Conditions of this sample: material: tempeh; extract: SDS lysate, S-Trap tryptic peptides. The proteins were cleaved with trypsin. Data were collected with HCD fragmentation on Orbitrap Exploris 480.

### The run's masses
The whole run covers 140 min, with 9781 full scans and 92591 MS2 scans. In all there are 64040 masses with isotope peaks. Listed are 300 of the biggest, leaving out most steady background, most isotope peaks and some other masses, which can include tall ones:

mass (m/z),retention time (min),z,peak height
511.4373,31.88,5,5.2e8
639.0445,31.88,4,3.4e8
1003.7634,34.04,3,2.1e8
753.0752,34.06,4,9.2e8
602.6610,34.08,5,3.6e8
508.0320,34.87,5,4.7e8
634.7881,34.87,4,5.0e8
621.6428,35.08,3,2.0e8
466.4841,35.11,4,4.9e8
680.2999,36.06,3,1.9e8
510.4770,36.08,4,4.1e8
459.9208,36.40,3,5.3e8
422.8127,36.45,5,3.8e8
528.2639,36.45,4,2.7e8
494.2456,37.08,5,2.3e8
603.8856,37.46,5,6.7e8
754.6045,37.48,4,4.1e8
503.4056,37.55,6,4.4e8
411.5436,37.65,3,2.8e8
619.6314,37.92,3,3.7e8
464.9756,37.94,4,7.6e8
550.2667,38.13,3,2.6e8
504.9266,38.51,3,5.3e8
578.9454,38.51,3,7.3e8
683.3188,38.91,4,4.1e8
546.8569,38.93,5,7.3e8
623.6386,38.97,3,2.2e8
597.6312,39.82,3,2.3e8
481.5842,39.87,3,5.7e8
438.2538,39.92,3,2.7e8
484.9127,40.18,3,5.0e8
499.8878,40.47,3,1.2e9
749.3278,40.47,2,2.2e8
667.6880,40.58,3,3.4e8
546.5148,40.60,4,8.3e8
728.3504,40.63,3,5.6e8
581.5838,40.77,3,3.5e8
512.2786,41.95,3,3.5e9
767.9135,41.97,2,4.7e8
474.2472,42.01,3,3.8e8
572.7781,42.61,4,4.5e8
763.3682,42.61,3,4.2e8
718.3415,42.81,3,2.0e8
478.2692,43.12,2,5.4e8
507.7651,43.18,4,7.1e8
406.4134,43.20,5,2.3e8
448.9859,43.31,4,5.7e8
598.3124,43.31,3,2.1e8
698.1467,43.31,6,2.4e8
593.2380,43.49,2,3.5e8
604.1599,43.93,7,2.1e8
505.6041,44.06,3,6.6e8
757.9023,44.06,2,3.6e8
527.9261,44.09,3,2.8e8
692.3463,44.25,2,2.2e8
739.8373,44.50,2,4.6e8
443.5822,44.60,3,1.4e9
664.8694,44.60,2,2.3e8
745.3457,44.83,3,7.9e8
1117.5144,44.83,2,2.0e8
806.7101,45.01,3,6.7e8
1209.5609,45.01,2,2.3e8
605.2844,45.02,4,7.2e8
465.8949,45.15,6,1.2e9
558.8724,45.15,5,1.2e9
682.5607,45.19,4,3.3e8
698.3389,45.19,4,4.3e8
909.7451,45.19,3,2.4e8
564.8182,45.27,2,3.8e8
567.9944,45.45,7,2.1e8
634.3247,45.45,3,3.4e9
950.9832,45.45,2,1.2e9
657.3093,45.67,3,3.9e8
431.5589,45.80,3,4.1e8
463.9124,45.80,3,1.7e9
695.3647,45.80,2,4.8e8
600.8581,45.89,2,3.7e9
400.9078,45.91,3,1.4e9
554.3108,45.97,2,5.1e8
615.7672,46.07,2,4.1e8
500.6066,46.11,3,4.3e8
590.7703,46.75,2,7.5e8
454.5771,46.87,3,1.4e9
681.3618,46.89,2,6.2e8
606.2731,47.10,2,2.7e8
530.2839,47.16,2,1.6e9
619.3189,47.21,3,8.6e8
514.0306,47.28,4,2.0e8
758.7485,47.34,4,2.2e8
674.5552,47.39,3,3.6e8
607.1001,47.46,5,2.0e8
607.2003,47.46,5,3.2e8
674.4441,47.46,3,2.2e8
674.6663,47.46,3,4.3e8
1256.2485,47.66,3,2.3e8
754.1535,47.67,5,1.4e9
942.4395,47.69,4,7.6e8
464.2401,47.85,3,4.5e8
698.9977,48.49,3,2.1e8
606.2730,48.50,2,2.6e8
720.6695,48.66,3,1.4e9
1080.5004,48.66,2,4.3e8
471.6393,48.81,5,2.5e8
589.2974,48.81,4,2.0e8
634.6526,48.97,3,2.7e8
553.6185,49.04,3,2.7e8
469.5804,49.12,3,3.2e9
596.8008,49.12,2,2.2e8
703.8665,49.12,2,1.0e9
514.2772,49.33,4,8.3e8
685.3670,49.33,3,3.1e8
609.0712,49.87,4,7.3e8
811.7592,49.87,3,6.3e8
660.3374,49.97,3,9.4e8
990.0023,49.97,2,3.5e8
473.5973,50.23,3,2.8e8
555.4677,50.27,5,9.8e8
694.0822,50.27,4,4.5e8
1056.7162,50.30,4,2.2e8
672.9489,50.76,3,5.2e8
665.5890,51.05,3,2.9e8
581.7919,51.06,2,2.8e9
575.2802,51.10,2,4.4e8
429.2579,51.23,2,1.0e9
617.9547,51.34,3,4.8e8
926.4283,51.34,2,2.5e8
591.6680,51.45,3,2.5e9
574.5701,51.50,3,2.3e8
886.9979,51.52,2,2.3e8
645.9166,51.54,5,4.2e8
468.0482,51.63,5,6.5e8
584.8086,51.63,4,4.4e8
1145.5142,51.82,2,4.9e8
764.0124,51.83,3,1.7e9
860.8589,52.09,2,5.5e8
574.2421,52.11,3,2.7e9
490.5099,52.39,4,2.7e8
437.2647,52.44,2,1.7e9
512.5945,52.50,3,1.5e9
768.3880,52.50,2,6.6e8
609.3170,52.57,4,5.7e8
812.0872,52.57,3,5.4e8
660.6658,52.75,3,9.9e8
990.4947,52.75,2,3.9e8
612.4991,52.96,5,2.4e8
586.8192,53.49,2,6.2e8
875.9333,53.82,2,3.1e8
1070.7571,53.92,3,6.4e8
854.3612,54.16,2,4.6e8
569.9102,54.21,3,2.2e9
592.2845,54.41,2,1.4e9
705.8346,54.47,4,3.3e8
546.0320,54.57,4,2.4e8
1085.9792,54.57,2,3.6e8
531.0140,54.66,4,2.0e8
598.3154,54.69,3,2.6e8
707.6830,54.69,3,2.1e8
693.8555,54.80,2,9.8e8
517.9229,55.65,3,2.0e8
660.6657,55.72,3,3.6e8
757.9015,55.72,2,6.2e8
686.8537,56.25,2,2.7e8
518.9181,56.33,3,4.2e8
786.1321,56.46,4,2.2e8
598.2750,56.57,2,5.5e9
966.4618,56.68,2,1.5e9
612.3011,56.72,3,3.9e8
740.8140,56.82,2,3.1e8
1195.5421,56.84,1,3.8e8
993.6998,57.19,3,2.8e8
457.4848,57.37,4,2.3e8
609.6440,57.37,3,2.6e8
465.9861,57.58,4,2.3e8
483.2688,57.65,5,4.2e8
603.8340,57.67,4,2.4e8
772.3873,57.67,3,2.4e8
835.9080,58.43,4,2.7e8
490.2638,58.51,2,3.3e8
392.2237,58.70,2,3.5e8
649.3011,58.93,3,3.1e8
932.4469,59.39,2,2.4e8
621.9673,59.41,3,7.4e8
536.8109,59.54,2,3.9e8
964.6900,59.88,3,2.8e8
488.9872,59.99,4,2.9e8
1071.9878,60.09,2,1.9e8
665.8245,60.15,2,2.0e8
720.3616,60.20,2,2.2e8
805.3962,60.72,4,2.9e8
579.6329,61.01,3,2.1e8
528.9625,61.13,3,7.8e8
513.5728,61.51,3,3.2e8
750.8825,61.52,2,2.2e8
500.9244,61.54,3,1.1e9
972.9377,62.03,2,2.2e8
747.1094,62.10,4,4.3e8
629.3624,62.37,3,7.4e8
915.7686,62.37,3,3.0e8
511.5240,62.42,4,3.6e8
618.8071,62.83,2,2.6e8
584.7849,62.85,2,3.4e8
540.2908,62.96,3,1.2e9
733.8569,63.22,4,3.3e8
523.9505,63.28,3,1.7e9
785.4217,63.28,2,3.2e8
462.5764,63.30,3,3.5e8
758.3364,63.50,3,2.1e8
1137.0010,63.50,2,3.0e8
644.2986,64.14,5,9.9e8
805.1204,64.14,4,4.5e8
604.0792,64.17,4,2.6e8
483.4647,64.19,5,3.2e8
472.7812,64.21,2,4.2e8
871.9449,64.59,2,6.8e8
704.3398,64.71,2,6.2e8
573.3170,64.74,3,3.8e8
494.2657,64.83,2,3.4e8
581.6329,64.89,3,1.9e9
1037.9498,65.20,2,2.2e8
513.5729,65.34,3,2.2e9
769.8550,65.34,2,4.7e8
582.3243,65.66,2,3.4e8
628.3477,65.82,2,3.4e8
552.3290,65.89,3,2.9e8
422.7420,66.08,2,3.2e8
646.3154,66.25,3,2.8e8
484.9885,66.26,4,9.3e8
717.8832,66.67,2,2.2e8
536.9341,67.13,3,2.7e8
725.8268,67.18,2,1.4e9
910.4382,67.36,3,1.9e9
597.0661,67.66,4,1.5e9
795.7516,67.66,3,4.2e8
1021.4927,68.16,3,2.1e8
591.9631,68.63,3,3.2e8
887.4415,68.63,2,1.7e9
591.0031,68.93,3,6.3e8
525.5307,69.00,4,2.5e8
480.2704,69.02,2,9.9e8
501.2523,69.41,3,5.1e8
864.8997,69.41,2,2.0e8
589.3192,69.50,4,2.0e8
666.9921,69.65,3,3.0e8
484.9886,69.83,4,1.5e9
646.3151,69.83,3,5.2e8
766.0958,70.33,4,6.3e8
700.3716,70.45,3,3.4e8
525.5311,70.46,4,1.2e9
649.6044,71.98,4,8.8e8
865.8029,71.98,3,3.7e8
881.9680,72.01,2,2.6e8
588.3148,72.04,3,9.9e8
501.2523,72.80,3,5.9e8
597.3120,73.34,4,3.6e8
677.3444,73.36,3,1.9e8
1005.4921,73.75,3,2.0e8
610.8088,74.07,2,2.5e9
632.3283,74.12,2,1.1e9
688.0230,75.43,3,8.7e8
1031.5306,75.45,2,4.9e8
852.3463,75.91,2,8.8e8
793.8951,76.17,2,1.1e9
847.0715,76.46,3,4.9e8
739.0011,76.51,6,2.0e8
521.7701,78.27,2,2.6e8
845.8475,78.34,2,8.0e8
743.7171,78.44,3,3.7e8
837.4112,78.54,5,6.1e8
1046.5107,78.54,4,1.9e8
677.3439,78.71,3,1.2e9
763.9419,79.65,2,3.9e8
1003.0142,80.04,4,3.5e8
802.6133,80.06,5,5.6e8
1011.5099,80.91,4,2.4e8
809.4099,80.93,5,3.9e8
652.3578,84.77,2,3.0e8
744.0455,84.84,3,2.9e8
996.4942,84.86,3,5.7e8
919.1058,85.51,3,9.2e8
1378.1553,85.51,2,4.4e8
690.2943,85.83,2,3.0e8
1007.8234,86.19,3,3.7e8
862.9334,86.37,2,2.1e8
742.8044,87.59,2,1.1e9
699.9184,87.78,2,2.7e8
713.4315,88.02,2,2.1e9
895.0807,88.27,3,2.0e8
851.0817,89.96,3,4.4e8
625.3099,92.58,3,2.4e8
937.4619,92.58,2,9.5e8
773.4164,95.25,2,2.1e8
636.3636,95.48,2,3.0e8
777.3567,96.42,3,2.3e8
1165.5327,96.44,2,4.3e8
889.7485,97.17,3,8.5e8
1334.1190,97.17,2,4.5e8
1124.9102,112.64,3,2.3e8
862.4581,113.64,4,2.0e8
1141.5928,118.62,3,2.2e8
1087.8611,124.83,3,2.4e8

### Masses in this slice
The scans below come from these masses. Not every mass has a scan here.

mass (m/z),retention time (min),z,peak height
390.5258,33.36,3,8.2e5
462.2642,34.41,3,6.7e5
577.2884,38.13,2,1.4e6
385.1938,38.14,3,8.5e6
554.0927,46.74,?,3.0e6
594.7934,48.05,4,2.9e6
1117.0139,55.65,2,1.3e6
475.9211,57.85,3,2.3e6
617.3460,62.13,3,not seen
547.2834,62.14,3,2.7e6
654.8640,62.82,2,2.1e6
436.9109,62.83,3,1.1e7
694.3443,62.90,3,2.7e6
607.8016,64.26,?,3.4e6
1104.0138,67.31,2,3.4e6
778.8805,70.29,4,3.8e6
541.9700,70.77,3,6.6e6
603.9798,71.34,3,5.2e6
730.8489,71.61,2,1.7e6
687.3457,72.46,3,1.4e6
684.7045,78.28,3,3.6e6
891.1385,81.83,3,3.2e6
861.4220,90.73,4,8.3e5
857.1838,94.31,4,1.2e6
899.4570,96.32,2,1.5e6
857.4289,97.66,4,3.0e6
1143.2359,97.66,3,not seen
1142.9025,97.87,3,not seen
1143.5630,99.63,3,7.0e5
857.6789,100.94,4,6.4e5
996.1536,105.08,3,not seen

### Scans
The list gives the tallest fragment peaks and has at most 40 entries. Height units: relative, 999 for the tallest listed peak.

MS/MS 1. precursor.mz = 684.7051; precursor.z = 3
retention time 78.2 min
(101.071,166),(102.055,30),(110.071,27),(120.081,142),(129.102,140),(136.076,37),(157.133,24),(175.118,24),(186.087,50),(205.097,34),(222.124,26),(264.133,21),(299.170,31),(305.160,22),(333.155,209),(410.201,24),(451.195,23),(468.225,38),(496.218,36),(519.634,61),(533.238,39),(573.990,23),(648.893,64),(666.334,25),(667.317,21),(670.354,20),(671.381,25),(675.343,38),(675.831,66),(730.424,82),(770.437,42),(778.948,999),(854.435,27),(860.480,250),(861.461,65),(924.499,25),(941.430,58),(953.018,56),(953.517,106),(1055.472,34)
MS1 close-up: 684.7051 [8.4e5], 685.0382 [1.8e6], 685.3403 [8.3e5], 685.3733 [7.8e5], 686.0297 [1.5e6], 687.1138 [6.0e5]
Labelled peaks: y1 +R 175.118 | y12²⁺ 648.893 | y13²⁺ +Y 730.424 | y14²⁺ +P 778.948 | y15²⁺ +Y 860.480 | y15³⁺ 573.990 | y16²⁺ +Q 924.499 | y17²⁺ +G 953.018 | b2 +FG 205.097 | b3 +Q 333.155 | b4 +Y 496.218 | y14-NH3²⁺ 770.437 | a3 305.160 | a4 468.225 | int. GQ 186.087 | imm Q 101.071 | imm F 120.081 | imm Y 136.076 | y17²⁺ isotope 953.517
Best match: FGQYPYGGLILNRPTISR
Est. probability: 45%
Also possible: FGQYPYGGLILNRPTLSR 45%

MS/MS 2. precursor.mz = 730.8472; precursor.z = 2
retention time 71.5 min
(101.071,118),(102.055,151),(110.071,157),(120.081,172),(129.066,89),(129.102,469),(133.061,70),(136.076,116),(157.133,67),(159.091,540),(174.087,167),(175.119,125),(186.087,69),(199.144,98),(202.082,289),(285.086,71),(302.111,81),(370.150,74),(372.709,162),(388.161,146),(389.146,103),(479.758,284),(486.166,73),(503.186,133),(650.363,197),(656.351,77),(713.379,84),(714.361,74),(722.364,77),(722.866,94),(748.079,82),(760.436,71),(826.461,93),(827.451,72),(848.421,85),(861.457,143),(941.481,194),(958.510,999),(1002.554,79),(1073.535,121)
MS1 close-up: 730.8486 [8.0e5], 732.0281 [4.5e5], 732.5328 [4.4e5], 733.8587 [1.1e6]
Labelled peaks: y1 +N 133.061 | y6 650.363 | y8 +PN 861.457 | y9 +P 958.510 | y9²⁺ 479.758 | y10 +D 1073.535 | b2 +NS 202.082 | b3 +W 388.161 | b4 +D 503.186 | y9-NH3 941.481 | b3-H2O 370.150 | b4-NH3 486.166 | a2 174.087 | int. WD 302.111 | int. SWD 389.146 | int. PPNPHI 656.351 | imm H 110.071 | imm W 159.091
Best match: NSWDPPNPHIGIN
Est. probability: 99%

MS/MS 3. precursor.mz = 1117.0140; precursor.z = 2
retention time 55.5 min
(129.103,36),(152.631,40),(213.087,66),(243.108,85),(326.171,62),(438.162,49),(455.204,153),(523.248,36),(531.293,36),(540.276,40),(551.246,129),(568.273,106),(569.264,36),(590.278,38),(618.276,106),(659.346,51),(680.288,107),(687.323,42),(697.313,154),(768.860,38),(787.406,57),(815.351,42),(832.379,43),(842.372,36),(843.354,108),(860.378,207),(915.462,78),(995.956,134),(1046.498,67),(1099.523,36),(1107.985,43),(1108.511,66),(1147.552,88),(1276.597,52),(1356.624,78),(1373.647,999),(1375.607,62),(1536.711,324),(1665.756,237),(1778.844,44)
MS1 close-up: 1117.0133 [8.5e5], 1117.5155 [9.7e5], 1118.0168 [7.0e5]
Labelled peaks: y4 531.293 | y5 +Q 659.346 | y6 +Q 787.406 | y7 +Q 915.462 | y8 +M 1046.498 | y9 +T 1147.552 | y10 +E 1276.597 | y11 +P 1373.647 | y11²⁺ 687.323 | y12 +Y 1536.711 | y12²⁺ 768.860 | y13 +E 1665.756 | y14 +I 1778.844 | y16²⁺ +PD 995.956 | b3 +AGN 243.108 | b6 +PDI 568.273 | b7 +E 697.313 | b8 +Y 860.378 | y1-H2O 129.103 | y11-NH3 1356.624 | b5-NH3 438.162 | b6-NH3 551.246 | b7-NH3 680.288 | b8-H2O 842.372 | b8-NH3 843.354 | a6 540.276 | a8 832.379 | precursor-NH3²⁺ 1108.511 | int. PD 213.087 | int. PDI 326.171 | int. PDIEY 618.276
Best match: AGNPDIEYPETMQQQQQQK
Est. probability: 99%

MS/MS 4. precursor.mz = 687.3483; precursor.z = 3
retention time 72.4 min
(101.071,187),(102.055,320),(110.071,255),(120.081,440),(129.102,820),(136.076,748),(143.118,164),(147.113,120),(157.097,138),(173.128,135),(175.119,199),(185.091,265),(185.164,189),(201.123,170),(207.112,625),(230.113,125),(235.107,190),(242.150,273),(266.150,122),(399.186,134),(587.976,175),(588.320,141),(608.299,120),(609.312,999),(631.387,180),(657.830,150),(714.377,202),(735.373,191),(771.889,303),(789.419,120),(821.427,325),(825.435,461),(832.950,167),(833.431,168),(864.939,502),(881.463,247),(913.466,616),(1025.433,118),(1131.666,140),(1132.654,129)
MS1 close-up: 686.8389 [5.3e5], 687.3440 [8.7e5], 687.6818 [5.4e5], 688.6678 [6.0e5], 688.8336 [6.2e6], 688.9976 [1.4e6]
Labelled peaks: y1 +R 175.119 | y7 825.435 | y10²⁺ +M(ox)DK 608.299 | y11²⁺ +V 657.830 | y12²⁺ +L 714.377 | y13²⁺ +D 771.889 | y14²⁺ +V 821.427 | y15²⁺ +S 864.939 | y16²⁺ +P 913.466 | y16³⁺ 609.312 | b2 +AY 235.107 | y14-CH4SO²⁺ 789.419 | y16-CH4SO²⁺ 881.463 | a2 207.112 | int. PS-CO 157.097 | int. PS 185.091 | int. PSVD 399.186 | imm Y 136.076
Best match: AYPSVDLVM(ox)DKPNGPVWR
Est. probability: 99%

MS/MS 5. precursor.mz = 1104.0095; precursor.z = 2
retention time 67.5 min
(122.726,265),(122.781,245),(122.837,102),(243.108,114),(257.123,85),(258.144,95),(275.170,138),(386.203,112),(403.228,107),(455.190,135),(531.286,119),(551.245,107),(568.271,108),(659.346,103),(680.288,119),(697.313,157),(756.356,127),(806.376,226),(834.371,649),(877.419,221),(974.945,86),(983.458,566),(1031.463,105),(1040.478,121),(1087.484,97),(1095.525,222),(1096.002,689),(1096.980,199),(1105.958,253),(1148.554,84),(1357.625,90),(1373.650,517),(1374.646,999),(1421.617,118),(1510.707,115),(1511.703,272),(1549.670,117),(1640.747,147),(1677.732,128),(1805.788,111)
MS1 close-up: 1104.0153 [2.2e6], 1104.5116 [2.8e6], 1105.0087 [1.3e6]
Labelled peaks: y2 +QK 275.170 | y3 +Q 403.228 | y4 +Q 531.286 | y5 +Q 659.346 | y11 1373.650 | y12 +H 1510.707 | b3 +AGN 243.108 | b5 +PD 455.190 | b6 +I 568.271 | b7 +E 697.313 | b8 +H 834.371 | y2-NH3 258.144 | y3-NH3 386.203 | y17-NH3²⁺ 1031.463 | b6-NH3 551.245 | b7-NH3 680.288 | a8 806.376
Best match: AGNPDIEHPETMQQQQQQK
Est. probability: 99%

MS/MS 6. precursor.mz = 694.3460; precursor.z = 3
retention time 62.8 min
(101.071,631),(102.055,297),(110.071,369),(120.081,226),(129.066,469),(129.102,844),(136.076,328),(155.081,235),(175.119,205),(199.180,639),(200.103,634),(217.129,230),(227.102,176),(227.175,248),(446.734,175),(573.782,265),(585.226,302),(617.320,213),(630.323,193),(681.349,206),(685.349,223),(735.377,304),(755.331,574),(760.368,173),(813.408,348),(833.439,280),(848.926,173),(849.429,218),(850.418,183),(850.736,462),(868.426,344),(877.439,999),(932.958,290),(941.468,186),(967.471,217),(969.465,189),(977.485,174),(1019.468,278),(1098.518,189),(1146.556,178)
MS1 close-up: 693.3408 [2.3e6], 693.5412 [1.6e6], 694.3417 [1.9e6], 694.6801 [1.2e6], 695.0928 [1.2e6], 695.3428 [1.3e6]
Labelled peaks: y5 585.226 | y7 +GL 755.331 | y9 +TL 969.465 | y15²⁺ 813.408 | y16²⁺ +A 848.926 | y17²⁺ +G 877.439 | y18²⁺ +Q 941.468 | b2 +GA 129.066 | b3 +A 200.103 | y18-NH3²⁺ 932.958 | a2 101.071 | imm E 102.055 | imm H 110.071 | y16²⁺ isotope 849.429
Best match: GAAQGATEAVKQTLGLGEHDQ
Est. probability: 90%

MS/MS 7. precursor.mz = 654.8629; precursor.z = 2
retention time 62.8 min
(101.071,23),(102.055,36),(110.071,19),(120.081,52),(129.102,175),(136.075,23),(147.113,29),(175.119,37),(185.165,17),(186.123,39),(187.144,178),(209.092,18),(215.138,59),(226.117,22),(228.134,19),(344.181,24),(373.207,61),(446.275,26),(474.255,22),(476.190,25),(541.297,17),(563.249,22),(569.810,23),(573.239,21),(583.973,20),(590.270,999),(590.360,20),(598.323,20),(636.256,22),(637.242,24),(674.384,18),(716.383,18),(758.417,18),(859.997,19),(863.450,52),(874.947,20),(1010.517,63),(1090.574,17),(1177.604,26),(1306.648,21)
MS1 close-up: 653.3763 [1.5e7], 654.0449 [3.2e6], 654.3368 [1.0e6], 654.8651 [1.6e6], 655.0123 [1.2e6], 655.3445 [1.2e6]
Labelled peaks: y1 +K 147.113 | y3 +PE 373.207 | y4 +T 474.255 | y6 +EI 716.383 | y7 +F 863.450 | y8 +F 1010.517 | y9²⁺ +K 569.810 | y10²⁺ +G 598.323 | b4 446.275 | y1-H2O 129.102 | imm E 102.055 | imm F 120.081
Best match: LGKFFEITPEK
Est. probability: 99%

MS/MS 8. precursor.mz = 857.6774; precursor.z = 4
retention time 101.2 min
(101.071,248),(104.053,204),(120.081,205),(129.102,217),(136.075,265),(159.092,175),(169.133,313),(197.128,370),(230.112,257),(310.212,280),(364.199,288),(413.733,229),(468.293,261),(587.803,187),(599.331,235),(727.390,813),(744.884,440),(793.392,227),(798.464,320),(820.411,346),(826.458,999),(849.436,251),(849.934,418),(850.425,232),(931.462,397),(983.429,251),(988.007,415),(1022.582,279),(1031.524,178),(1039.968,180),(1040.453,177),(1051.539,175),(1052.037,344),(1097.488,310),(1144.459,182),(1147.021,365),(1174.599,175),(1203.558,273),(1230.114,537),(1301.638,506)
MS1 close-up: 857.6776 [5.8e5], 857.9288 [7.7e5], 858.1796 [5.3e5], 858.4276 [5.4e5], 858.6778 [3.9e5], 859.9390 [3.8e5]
Labelled peaks: y9 1144.459 | y16²⁺ 983.429 | y17²⁺ +L 1039.968 | y18²⁺ +D 1097.488 | y19²⁺ +V 1147.021 | y20²⁺ +L 1203.558 | y22²⁺ +PV 1301.638 | y27⁴⁺ 793.392 | b4 468.293 | b5 +M 599.331 | b6 +Q 727.390 | b6²⁺ 364.199 | b7 +V 826.458 | b7²⁺ 413.733 | b9 +PV 1022.582 | y1-H2O 129.102 | a7 798.464 | int. VP-CO 169.133 | int. VP 197.128 | int. PVL 310.212 | imm Q 101.071 | imm M 104.053 | imm Y 136.075 | imm W 159.092
Best match: RTPLMQVPVLVDLN(deam)GNHLWVN(deam)C(cam)EQQYSSK
Est. probability: 40%
Also possible: RTPLMQVPVLVDLN(deam)GNHLWVNC(cam)EQ(deam)QYSSK 15%; RTPLMQVPVLVDLN(deam)GNHLWVNC(cam)EQQ(deam)YSSK 15%; RTPLMQVPVLVDLNGN(deam)HLWVN(deam)C(cam)EQQYSSK 5%

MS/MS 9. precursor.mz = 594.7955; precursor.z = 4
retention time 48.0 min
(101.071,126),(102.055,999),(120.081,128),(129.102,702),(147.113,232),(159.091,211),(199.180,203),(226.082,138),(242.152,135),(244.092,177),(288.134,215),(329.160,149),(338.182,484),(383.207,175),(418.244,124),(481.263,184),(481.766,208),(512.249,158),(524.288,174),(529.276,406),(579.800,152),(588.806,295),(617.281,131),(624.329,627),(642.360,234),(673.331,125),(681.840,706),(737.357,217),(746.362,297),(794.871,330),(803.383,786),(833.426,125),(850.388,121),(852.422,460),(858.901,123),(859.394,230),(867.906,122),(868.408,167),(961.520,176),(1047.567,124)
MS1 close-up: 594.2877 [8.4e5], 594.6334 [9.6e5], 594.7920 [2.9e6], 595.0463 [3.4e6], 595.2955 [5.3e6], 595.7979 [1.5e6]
Labelled peaks: y1 +K 147.113 | y8 1047.567 | y8²⁺ 524.288 | y9²⁺ +E 588.806 | y10²⁺ +A 624.329 | y11²⁺ +D 681.840 | y12²⁺ +E 746.362 | y13²⁺ +N 803.383 | y14²⁺ +E 867.906 | b2 +WT 288.134 | b4 +LQ 529.276 | b5 +L 642.360 | y1-H2O 129.102 | y9-H2O²⁺ 579.800 | y11-NH3²⁺ 673.331 | y12-H2O²⁺ 737.357 | y13-NH3²⁺ 794.871 | y14-H2O²⁺ 858.901 | y14-NH3²⁺ 859.394 | b3-H2O 383.207 | b4-NH3 512.249 | int. EN-H2O 226.082 | int. LQ 242.152 | int. EN 244.092 | imm Q 101.071 | imm E 102.055 | imm W 159.091 | y14²⁺ isotope 868.408
Best match: WTLQLENEDAEEEEEKKKK
Est. probability: 99%

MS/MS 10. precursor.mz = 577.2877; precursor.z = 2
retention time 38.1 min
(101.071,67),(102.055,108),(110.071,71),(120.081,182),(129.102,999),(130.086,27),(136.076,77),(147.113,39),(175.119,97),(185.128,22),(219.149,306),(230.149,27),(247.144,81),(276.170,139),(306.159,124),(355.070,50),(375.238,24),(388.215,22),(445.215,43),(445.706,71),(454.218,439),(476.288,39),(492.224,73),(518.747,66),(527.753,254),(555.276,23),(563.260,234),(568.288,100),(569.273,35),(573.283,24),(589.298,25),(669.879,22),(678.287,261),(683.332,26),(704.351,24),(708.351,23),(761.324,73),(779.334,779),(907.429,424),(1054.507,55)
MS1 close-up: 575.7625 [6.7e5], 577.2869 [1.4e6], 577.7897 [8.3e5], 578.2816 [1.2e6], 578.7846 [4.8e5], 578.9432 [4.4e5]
Labelled peaks: y1 +R 175.119 | y2 +M 306.159 | y4 +GE 492.224 | y5 +A 563.260 | y6 +D 678.287 | y7 +T 779.334 | y8 +K 907.429 | y8²⁺ 454.218 | y9 +F 1054.507 | y9²⁺ 527.753 | b2 +VF 247.144 | b3 +K 375.238 | b4 +T 476.288 | y7-H2O 761.324 | y8-H2O²⁺ 445.215 | y8-NH3²⁺ 445.706 | y9-H2O²⁺ 518.747 | a2 219.149 | int. KT 230.149 | int. FK 276.170 | imm E 102.055 | imm F 120.081
Best match: VFKTDAGEMR
Est. probability: 99%

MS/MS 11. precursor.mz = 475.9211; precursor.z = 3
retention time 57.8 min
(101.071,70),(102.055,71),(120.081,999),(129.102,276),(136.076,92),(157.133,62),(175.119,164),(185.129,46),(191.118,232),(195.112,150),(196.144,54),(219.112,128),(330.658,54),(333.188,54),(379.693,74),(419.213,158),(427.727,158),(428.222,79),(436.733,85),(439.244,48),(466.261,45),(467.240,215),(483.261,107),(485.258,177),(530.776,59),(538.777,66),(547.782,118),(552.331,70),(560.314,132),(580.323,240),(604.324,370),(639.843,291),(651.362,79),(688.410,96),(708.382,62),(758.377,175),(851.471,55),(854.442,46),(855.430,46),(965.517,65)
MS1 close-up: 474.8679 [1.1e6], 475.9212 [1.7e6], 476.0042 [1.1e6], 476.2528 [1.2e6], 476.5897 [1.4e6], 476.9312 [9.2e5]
Labelled peaks: y1 +R 175.119 | y3 +AS 333.188 | y5 +NL 560.314 | y6 +K 688.410 | y7 +Y 851.471 | y8 +N 965.517 | y8²⁺ 483.261 | y9²⁺ +E 547.782 | y10²⁺ +L 604.324 | y11²⁺ +A 639.843 | b2 +FA 219.112 | b9-NH3²⁺ 538.777 | a2 191.118 | int. AL-CO 157.133 | int. AL 185.129 | imm E 102.055 | imm F 120.081 | imm Y 136.076
Best match: FALENYKNLASR
Est. probability: 99%

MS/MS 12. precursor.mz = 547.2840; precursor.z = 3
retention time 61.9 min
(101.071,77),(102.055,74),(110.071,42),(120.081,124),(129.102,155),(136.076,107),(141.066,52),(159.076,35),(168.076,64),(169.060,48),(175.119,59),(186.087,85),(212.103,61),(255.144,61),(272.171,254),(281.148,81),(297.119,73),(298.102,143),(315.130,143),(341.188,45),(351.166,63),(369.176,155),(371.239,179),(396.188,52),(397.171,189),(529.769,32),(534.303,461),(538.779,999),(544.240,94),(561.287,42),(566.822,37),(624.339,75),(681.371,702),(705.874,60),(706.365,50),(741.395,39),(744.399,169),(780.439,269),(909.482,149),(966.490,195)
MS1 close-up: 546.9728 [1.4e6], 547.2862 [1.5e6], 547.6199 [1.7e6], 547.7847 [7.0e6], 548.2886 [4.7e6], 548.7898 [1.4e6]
Labelled peaks: y1 +R 175.119 | y7 744.399 | y10²⁺ +FLK 566.822 | y11²⁺ +D 624.339 | y12²⁺ +Y 705.874 | y13²⁺ +A 741.395 | b2 +GT 159.076 | b10²⁺ 561.287 | b2-H2O 141.066 | b3-H2O 212.103 | imm Q 101.071 | imm F 120.081 | imm Y 136.076
Best match: GTAYDFLKPQTVGSR
Est. probability: 90%
Likely interfering peptide: QGEVFYVPR [z=2] - b2 186.087 | y2 272.171 | b3 315.130 | y3 371.239 | y4 534.303 | y5 681.371 | y6 780.439 | y7 909.482

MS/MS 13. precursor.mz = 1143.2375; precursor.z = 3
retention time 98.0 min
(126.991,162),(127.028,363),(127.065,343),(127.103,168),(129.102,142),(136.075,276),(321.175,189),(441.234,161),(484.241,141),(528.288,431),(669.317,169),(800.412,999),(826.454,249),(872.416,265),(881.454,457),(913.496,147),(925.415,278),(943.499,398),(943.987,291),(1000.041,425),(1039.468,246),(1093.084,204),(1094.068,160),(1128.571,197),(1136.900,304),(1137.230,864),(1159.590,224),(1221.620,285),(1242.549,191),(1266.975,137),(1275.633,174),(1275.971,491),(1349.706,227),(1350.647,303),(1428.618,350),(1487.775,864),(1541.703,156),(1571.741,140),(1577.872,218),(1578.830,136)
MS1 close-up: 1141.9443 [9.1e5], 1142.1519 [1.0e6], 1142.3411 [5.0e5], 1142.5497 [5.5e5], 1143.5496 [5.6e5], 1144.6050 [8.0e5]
Labelled peaks: y3 +SSK 321.175 | y4 +Y 484.241 | y10 1242.549 | y11 +W 1428.618 | y12 +L 1541.703 | y15²⁺ +GNH 925.415 | y17²⁺ +LN(deam) 1039.468 | y23²⁺ 1350.647 | b7 826.454 | b14 1577.872 | b17²⁺ +GNH 943.499 | b18²⁺ +L 1000.041 | b19²⁺ +W 1093.084 | y1-H2O 129.102 | precursor-H2O³⁺ 1136.900 | precursor-NH3³⁺ 1137.230 | imm Y 136.075
Best match: RTPLMQVPVLVDLN(deam)GNHLWVNC(cam)EQQYSSK at M+1
Est. probability: 85%

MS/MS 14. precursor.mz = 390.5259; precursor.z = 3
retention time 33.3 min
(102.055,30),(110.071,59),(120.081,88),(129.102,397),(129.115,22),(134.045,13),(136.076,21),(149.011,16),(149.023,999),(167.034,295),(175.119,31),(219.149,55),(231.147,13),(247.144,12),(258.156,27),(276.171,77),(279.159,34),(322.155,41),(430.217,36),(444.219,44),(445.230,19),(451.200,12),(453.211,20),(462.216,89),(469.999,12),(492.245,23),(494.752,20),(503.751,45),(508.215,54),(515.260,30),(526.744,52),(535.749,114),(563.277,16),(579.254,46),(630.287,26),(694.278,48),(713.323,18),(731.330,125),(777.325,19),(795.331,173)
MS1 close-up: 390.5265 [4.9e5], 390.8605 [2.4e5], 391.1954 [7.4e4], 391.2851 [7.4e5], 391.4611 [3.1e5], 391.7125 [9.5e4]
Compared with scan 10, the neutral mass is about 16.00 Da heavier. The peaks in common include that scan's b2 and y1. Moved by the same mass: scan 10's y2 to 322.155, y4 to 508.215, y5 to 579.254, y6 to 694.278, y7 to 795.331.
Labelled peaks: y1 +R 175.119 | y2 +M(ox) 322.155 | y3 +E 451.200 | y4 +G 508.215 | y5 +A 579.254 | y6 +D 694.278 | y7 +T 795.331 | y8²⁺ +K 462.216 | y9²⁺ +F 535.749 | b2 +VF 247.144 | y2-CH4SO 258.156 | y4-CH4SO 444.219 | y5-CH4SO 515.260 | y6-CH4SO 630.287 | y7-CH4SO 731.330 | y7-H2O 777.325 | y8-CH4SO²⁺ 430.217 | y8-H2O²⁺ 453.211 | y9-CH4SO²⁺ 503.751 | y9-H2O²⁺ 526.744 | a2 219.149 | int. FKTD 492.245 | imm E 102.055 | imm F 120.081 | imm R 129.115
Best match: VFKTDAGEM(ox)R
Est. probability: 99%

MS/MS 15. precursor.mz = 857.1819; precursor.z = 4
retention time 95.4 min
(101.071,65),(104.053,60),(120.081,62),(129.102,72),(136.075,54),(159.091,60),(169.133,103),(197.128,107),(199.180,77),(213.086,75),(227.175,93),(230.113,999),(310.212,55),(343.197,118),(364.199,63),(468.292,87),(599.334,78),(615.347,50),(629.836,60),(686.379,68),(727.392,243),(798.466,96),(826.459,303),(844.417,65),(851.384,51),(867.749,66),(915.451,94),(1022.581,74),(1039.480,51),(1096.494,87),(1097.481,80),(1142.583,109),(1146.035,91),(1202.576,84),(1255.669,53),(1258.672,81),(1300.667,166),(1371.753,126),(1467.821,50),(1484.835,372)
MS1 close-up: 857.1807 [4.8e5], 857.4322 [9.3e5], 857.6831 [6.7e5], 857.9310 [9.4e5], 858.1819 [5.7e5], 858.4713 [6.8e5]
Labelled peaks: y18²⁺ 1096.494 | y19²⁺ +V 1146.035 | y20²⁺ +L 1202.576 | b4 468.292 | b5 +M 599.334 | b6 +Q 727.392 | b6²⁺ 364.199 | b7 +V 826.459 | b9 +PV 1022.581 | y1-H2O 129.102 | y7-H2O 851.384 | a7 798.466 | int. PVL 310.212 | imm Q 101.071 | imm M 104.053 | imm Y 136.075 | imm W 159.091
Best match: RTPLMQVPVLVDLNGNHLWVNC(cam)EQQYSSK
Est. probability: 90%

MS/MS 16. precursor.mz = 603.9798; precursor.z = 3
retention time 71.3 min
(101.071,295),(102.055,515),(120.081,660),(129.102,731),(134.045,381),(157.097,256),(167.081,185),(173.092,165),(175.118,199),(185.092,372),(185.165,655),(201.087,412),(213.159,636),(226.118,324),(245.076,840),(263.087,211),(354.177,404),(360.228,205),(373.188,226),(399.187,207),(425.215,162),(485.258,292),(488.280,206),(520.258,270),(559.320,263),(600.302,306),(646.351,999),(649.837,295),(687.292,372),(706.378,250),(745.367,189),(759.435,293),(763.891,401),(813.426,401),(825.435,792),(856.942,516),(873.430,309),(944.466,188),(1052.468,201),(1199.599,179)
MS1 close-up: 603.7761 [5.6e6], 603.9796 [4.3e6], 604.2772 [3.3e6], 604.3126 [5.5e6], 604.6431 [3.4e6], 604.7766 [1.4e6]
Labelled peaks: y1 +R 175.118 | y7 825.435 | y10 +MDK 1199.599 | y10²⁺ 600.302 | y11²⁺ +V 649.837 | y12²⁺ +L 706.378 | y13²⁺ +D 763.891 | y14²⁺ +V 813.426 | y15²⁺ +S 856.942 | b2 +PS 185.092 | b4 +VD 399.187 | b2-H2O 167.081 | a2 157.097
Best match: PSVDLVMDKPNGPVWR
Est. probability: 99%

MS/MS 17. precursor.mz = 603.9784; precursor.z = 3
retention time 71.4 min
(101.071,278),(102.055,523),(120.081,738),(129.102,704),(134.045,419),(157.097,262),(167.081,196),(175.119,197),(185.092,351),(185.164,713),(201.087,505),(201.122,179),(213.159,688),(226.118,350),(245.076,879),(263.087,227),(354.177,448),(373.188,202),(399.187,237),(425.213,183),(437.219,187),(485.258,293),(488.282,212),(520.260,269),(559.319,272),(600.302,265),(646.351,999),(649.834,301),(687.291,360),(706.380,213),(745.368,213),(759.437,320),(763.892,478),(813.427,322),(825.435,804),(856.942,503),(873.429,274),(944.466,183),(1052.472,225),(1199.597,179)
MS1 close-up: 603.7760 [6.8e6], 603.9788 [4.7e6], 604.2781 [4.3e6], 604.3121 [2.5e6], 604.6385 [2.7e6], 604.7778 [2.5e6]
The same precursor as scan 16 and at about the same time. Shared peaks include scan 16's y7, y10, y10²⁺, y11²⁺, y12²⁺, y13²⁺, y14²⁺ and y15²⁺.
Labelled peaks: y1 +R 175.119 | y7 825.435 | y10 +MDK 1199.597 | y10²⁺ 600.302 | y11²⁺ +V 649.834 | y12²⁺ +L 706.380 | y13²⁺ +D 763.892 | y14²⁺ +V 813.427 | y15²⁺ +S 856.942 | b2 +PS 185.092 | b4 +VD 399.187 | b2-H2O 167.081 | a2 157.097
Best match: PSVDLVMDKPNGPVWR
Est. probability: 99%

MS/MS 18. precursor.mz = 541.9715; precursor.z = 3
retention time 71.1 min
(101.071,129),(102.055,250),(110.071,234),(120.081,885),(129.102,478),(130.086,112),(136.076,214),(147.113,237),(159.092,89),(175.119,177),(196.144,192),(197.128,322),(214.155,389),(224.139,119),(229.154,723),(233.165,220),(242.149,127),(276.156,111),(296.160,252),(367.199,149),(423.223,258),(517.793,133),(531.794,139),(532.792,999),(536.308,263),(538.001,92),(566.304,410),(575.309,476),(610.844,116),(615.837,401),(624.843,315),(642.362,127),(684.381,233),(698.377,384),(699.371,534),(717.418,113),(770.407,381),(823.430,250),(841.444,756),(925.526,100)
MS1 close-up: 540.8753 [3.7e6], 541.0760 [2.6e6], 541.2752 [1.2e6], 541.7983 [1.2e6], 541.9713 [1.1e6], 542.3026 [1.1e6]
Labelled peaks: y2 +PL 229.154 | b8 925.526 | b9²⁺ +H 531.794 | b10²⁺ +S 575.309 | b11²⁺ +V 624.843 | b12²⁺ +F 698.377 | b10-H2O²⁺ 566.304 | b11-H2O²⁺ 615.837 | imm Q 101.071 | imm H 110.071 | imm F 120.081
Best match: VNSIRINQHSVFPL
Est. probability: 75%

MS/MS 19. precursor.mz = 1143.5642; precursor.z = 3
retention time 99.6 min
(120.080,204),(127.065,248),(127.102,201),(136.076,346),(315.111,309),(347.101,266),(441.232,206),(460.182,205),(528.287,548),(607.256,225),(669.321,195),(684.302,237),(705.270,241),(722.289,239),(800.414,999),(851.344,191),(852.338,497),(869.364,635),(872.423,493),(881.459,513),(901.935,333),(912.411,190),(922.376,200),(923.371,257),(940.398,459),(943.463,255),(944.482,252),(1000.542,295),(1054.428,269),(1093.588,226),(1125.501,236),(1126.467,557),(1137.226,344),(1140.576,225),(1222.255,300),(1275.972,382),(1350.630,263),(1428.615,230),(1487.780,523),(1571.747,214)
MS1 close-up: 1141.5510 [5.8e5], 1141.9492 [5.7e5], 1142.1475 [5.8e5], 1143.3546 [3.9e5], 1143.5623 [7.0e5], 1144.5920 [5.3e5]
Labelled peaks: y11 1428.615 | y9-NH3 1126.467 | precursor-NH3³⁺ 1137.226 | imm Y 136.076
Best match: RTPLMQVPVLVDLN(deam)GNHLWVNC(cam)EQQYSSK at M+2
Est. probability: 40%
Also possible: RTPLMQVPVLVDLNGN(deam)HLWVNC(cam)EQQYSSK at M+2 5%

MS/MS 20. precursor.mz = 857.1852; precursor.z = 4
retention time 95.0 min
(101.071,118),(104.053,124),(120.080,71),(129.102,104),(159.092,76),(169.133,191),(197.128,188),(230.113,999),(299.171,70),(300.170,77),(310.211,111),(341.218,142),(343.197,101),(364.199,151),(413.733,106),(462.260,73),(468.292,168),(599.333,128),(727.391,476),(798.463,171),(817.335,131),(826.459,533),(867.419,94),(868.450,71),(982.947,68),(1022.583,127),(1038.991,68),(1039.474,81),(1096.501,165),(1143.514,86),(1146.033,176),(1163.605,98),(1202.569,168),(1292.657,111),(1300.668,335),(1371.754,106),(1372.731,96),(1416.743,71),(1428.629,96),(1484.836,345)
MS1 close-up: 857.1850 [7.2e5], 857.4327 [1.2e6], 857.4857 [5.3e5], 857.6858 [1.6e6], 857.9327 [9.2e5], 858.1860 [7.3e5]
Same precursor as scan 15 and at about the same time. The peaks in common include scan 15's b5, b6, b6²⁺, b7, b9, y18²⁺, y19²⁺ and y20²⁺.
Labelled peaks: y11 1428.629 | y17²⁺ 1038.991 | y18²⁺ +D 1096.501 | y19²⁺ +V 1146.033 | y20²⁺ +L 1202.569 | y22³⁺ +PV 867.419 | b4 468.292 | b5 +M 599.333 | b5²⁺ 300.170 | b6 +Q 727.391 | b6²⁺ 364.199 | b7 +V 826.459 | b7²⁺ 413.733 | b8²⁺ +P 462.260 | b9 +V 1022.583 | y1-H2O 129.102 | a7 798.463 | int. VP-CO 169.133 | int. VP 197.128 | int. PVL 310.211 | imm Q 101.071 | imm M 104.053 | imm W 159.092
Best match: RTPLMQVPVLVDLNGNHLWVNC(cam)EQQYSSK
Est. probability: 90%

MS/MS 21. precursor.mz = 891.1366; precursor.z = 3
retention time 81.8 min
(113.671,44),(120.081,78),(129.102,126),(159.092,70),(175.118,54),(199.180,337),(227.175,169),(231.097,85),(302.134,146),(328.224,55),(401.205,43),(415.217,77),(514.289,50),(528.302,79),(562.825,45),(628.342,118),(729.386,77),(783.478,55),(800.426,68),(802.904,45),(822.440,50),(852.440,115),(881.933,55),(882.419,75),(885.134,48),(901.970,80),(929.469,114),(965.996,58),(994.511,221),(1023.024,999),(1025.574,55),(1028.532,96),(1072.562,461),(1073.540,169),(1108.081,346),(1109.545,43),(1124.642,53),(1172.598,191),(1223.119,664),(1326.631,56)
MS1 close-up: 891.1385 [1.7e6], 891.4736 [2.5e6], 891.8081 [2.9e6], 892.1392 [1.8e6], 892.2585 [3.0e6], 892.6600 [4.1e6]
Labelled peaks: none
Best match: no reliable match

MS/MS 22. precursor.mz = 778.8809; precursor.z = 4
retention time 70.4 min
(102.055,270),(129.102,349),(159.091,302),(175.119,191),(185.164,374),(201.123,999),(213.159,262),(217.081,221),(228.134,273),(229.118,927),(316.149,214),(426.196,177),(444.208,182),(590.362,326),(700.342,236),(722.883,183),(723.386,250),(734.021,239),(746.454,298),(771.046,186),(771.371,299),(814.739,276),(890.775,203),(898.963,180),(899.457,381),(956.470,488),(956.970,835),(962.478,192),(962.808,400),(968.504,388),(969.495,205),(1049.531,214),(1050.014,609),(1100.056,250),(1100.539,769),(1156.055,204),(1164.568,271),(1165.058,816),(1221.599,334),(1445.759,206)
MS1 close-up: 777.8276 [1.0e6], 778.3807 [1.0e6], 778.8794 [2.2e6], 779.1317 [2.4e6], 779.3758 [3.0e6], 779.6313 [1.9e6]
Labelled peaks: y1 +R 175.119 | y5 590.362 | y7 +GV 746.454 | y13²⁺ 722.883 | y16²⁺ +SQH 898.963 | y17²⁺ +N(deam) 956.470 | y18²⁺ +W 1049.531 | y19²⁺ +T 1100.056 | y20²⁺ +E 1164.568 | b2 +VE 229.118 | b3 +S 316.149 | y20-NH3²⁺ 1156.055 | a2 201.123 | int. GGL 228.134 | imm E 102.055 | imm W 159.091 | y13²⁺ isotope 723.386 | y16²⁺ isotope 899.457 | y17²⁺ isotope 956.970
Best match: VESEGGLIETWN(deam)SQHPELQC(cam)AGVTVSKR
Est. probability: 40%
Also possible: VESEGGLIETWNSQHPELQ(deam)C(cam)AGVTVSKR 30%; VESEGGLIETWNSQ(deam)HPELQC(cam)AGVTVSKR 20%

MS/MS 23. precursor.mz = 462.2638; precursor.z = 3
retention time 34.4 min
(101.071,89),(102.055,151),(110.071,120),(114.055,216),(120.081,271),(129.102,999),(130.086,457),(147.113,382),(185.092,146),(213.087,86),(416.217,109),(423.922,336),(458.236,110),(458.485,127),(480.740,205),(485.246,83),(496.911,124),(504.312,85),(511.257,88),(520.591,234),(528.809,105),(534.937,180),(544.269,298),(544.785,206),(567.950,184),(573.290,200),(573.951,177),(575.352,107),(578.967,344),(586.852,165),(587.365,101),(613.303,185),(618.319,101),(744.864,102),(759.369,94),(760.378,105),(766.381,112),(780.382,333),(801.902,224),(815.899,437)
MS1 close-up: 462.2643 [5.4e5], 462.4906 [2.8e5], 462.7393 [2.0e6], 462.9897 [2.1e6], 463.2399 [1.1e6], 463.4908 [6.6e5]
Labelled peaks: y1 +K 147.113 | y4 +TQK 504.312 | y5 +A 575.352 | y10²⁺ 586.852 | y11³⁺ +P 423.922 | b2 +DP 213.087 | y1-H2O 129.102 | y1-NH3 130.086 | y9-NH3²⁺ 528.809 | a2 185.092 | imm Q 101.071 | imm E 102.055
Best match: DPVQKELATQKK
Est. probability: 90%

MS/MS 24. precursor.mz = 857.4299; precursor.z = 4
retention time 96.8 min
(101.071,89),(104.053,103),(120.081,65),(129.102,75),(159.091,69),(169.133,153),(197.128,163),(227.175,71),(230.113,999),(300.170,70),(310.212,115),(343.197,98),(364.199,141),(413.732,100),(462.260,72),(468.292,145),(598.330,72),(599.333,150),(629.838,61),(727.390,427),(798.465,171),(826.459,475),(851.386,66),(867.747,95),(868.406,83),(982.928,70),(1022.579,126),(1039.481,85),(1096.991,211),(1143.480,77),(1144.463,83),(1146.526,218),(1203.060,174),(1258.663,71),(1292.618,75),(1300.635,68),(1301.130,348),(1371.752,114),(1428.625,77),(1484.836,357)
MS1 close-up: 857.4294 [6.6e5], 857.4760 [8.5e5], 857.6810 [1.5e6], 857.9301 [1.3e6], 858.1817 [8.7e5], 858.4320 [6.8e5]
Against scan 20, this peptide measures about 0.98 Da heavier. The peaks in common include that scan's b5²⁺, b6, b6²⁺, b7, b7²⁺, b8²⁺, b9 and y11. Shifted by that mass, divided by the ion's charge: that scan's y17²⁺ to 1039.481, y18²⁺ to 1096.991, y19²⁺ to 1146.526, y20²⁺ to 1203.060, y22³⁺ to 867.747.
Labelled peaks: y9 1143.480 | y11 +WV 1428.625 | y16²⁺ 982.928 | y17²⁺ +L 1039.481 | y18²⁺ +D 1096.991 | y19²⁺ +V 1146.526 | y20²⁺ +L 1203.060 | y22²⁺ +PV 1301.130 | y22³⁺ 867.747 | b4 468.292 | b5 +M 599.333 | b5²⁺ 300.170 | b6 +Q 727.390 | b6²⁺ 364.199 | b7 +V 826.459 | b7²⁺ 413.732 | b8²⁺ +P 462.260 | b9 +V 1022.579 | y1-H2O 129.102 | y7-H2O 851.386 | y22-NH3²⁺ 1292.618 | a7 798.465 | int. VP-CO 169.133 | int. VP 197.128 | int. PVL 310.212 | imm Q 101.071 | imm M 104.053 | imm W 159.091
Best match: RTPLMQVPVLVDLN(deam)GNHLWVNC(cam)EQQYSSK
Est. probability: 70%
Also possible: RTPLMQVPVLVDLNGN(deam)HLWVNC(cam)EQQYSSK 15%

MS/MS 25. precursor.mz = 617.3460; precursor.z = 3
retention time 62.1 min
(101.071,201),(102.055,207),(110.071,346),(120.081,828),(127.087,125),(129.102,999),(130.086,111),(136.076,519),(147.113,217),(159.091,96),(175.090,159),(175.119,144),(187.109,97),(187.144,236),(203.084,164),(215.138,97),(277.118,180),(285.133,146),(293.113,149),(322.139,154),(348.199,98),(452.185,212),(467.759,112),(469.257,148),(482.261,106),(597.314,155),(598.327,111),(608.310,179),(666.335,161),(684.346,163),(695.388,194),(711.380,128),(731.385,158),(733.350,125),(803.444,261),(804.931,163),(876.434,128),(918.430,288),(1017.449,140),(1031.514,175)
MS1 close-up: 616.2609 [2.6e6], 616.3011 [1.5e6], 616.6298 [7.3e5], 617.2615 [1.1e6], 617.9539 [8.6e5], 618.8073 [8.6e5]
Labelled peaks: y1 +K 147.113 | y8 803.444 | y15²⁺ 804.931 | b8²⁺ 467.759 | y1-H2O 129.102 | y1-NH3 130.086 | imm H 110.071
Best match: KIVNLDNHIALAC(cam)AGLK
Est. probability: 90%

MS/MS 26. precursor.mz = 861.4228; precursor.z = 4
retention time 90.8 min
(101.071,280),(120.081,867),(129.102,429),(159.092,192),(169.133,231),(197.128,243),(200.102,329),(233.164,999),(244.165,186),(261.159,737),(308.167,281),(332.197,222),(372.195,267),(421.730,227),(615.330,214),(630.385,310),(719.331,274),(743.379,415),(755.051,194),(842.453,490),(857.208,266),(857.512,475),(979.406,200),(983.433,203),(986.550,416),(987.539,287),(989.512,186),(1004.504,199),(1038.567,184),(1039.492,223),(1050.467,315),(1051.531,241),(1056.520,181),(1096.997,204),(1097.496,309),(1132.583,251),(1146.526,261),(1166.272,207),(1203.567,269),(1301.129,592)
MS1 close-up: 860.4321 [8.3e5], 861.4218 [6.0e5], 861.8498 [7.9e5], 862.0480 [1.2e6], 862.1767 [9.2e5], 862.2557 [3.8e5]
Labelled peaks: y17²⁺ 1039.492 | y18²⁺ +D 1096.997 | y19²⁺ +V 1146.526 | y22²⁺ +PVL 1301.129 | b5 615.330 | b5²⁺ 308.167 | b6 +Q 743.379 | b6²⁺ 372.195 | b7 +V 842.453 | b7²⁺ 421.730 | b9 +PV 1038.567 | y1-H2O 129.102 | imm Q 101.071 | imm W 159.092 | y18²⁺ isotope 1097.496
Best match: RTPLM(ox)QVPVLVDLN(deam)GNHLWVNC(cam)EQQYSSK
Est. probability: 50%
Also possible: RTPLM(ox)QVPVLVDLNGN(deam)HLWVNC(cam)EQQYSSK 10%; RTPLM(ox)QVPVLVDLNGNHLWVN(deam)C(cam)EQQYSSK 5%

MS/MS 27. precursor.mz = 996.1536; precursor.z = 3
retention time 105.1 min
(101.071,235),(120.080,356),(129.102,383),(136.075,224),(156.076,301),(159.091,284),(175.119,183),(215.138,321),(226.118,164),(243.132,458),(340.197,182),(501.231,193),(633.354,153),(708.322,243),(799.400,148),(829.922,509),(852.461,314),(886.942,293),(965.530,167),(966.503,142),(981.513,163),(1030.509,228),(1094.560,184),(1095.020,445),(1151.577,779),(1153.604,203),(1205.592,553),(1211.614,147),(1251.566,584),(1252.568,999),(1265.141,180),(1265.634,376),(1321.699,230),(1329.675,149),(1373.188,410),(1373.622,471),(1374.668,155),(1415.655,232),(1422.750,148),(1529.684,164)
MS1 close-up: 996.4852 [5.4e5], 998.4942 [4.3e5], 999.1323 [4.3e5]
Labelled peaks: none
Best match: unidentified

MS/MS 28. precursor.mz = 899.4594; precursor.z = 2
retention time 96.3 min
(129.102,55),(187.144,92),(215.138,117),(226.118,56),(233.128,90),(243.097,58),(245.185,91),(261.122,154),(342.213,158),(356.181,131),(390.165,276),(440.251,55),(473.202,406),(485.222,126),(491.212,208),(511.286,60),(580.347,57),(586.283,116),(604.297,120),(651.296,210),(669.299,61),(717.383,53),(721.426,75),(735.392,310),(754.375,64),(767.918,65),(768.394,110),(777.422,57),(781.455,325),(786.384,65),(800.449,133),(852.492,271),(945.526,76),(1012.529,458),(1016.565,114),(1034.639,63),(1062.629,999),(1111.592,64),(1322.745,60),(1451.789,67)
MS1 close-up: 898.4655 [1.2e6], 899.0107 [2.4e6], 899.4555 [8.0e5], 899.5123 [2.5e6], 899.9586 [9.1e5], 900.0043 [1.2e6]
Labelled peaks: y7 800.449 | y9 +PD 1012.529 | y10 +V 1111.592 | b2 +(ac)-AE 243.097 | b3 +I 356.181 | b4 +E 485.222 | b7 +TTV 786.384 | y1-H2O 129.102
Best match: (ac)-AEIETTVPDPTQIDVK
Est. probability: 90%

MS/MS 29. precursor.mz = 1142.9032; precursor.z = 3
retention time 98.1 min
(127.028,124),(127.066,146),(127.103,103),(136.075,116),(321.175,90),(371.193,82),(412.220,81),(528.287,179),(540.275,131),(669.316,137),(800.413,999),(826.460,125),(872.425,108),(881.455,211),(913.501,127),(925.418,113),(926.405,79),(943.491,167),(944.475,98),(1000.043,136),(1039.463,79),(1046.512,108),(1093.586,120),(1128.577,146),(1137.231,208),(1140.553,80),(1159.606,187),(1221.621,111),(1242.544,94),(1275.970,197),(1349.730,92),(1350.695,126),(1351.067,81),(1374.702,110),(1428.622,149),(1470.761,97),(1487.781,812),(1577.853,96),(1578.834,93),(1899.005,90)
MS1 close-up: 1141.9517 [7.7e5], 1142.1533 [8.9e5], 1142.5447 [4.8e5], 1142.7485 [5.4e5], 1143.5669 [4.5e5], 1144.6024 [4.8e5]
Relative to scan 20, the neutral mass is about 0.98 Da heavier. Recurring here: that scan's b7 and y11. Moved by the same mass, divided by the ion's charge: that scan's y17²⁺ to 1039.463.
Labelled peaks: y3 +SSK 321.175 | y10 1242.544 | y11 +W 1428.622 | y15²⁺ 925.418 | y17²⁺ +LN(deam) 1039.463 | b7 826.460 | b14 1577.853 | b17²⁺ +GNH 943.491 | b18²⁺ +L 1000.043 | precursor-NH3³⁺ 1137.231 | imm Y 136.075
Best match: RTPLMQVPVLVDLN(deam)GNHLWVNC(cam)EQQYSSK
Est. probability: 85%

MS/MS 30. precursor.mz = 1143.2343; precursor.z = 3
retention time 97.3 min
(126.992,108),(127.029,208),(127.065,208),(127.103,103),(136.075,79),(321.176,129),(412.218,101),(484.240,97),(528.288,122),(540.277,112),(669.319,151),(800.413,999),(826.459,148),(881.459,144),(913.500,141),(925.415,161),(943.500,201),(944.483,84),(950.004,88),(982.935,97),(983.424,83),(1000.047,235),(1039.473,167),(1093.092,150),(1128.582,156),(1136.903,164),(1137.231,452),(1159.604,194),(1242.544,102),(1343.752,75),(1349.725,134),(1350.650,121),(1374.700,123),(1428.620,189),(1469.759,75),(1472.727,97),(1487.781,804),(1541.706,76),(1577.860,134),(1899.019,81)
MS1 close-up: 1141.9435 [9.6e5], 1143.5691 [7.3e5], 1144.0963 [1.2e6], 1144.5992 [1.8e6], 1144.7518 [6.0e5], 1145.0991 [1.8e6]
Labelled peaks: y3 +SSK 321.176 | y4 +Y 484.240 | y10 1242.544 | y11 +W 1428.620 | y12 +L 1541.706 | y15²⁺ +GNH 925.415 | y16²⁺ +N(deam) 982.935 | y17²⁺ +L 1039.473 | y23²⁺ 1350.650 | b7 826.459 | b14 1577.860 | b17²⁺ +GNH 943.500 | b18²⁺ +L 1000.047 | b19²⁺ +W 1093.092 | precursor-H2O³⁺ 1136.903 | precursor-NH3³⁺ 1137.231 | imm Y 136.075
Best match: RTPLMQVPVLVDLN(deam)GNHLWVNC(cam)EQQYSSK at M+1
Est. probability: 90%

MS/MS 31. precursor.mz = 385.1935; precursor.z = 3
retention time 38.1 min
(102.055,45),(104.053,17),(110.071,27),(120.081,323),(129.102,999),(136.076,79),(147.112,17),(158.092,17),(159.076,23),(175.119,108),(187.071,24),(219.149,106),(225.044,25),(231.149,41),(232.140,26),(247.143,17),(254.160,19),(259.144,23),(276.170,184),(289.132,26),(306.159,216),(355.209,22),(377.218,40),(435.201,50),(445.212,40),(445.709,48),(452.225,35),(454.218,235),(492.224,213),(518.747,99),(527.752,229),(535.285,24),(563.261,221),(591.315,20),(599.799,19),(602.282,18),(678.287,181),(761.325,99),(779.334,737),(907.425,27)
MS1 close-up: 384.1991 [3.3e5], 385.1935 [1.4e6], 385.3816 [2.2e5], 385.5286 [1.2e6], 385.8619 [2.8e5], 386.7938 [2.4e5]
Same neutral mass as scan 10, at another charge and at about the same time. Recurring here: scan 10's y2, y4, y5, y6, y7, y8, y8²⁺ and y9²⁺.
Labelled peaks: y1 +R 175.119 | y2 +M 306.159 | y3 +E 435.201 | y4 +G 492.224 | y5 +A 563.261 | y6 +D 678.287 | y7 +T 779.334 | y8 +K 907.425 | y8²⁺ 454.218 | y9²⁺ +F 527.752 | b2 +VF 247.143 | b5 +KTD 591.315 | y1-NH3 158.092 | y2-NH3 289.132 | y7-H2O 761.325 | y8-H2O²⁺ 445.212 | y8-NH3²⁺ 445.709 | y9-H2O²⁺ 518.747 | a2 219.149 | int. DA-CO 159.076 | int. DA 187.071 | int. FK 276.170 | int. FKT 377.218 | imm E 102.055 | imm M 104.053 | imm F 120.081
Best match: VFKTDAGEMR
Est. probability: 99%

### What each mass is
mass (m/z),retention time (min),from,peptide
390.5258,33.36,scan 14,VFKTDAGEM(ox)R
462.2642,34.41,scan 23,DPVQKELATQKK
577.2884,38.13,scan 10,VFKTDAGEMR
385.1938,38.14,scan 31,VFKTDAGEMR
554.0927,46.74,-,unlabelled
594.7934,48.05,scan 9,WTLQLENEDAEEEEEKKKK
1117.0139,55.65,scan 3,AGNPDIEYPETMQQQQQQK
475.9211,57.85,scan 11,FALENYKNLASR
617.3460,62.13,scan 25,KIVNLDNHIALAC(cam)AGLK
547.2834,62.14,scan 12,GTAYDFLKPQTVGSR
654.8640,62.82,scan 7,LGKFFEITPEK
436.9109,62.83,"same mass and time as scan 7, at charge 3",LGKFFEITPEK
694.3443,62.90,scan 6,GAAQGATEAVKQTLGLGEHDQ
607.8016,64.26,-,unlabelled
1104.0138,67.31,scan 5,AGNPDIEHPETMQQQQQQK
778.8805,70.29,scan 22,VESEGGLIETWN(deam)SQHPELQC(cam)AGVTVSKR (site uncertain)
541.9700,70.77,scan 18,VNSIRINQHSVFPL (uncertain)
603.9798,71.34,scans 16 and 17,PSVDLVMDKPNGPVWR
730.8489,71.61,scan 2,NSWDPPNPHIGIN
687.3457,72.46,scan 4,AYPSVDLVM(ox)DKPNGPVWR
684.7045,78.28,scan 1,FGQYPYGGLILNRPTISR (I or L uncertain)
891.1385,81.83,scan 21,unlabelled
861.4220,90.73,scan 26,RTPLM(ox)QVPVLVDLN(deam)GNHLWVNC(cam)EQQYSSK (uncertain)
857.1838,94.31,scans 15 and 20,RTPLMQVPVLVDLNGNHLWVNC(cam)EQQYSSK
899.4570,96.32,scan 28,(ac)-AEIETTVPDPTQIDVK
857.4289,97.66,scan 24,RTPLMQVPVLVDLN(deam)GNHLWVNC(cam)EQQYSSK (site uncertain)
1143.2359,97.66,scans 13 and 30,RTPLMQVPVLVDLN(deam)GNHLWVNC(cam)EQQYSSK at M+1
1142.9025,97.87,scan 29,RTPLMQVPVLVDLN(deam)GNHLWVNC(cam)EQQYSSK
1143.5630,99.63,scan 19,RTPLMQVPVLVDLN(deam)GNHLWVNC(cam)EQQYSSK at M+2 (only a guess)
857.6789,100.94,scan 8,RTPLMQVPVLVDLN(deam)GNHLWVN(deam)C(cam)EQQYSSK (only a guess)
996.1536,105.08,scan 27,unlabelled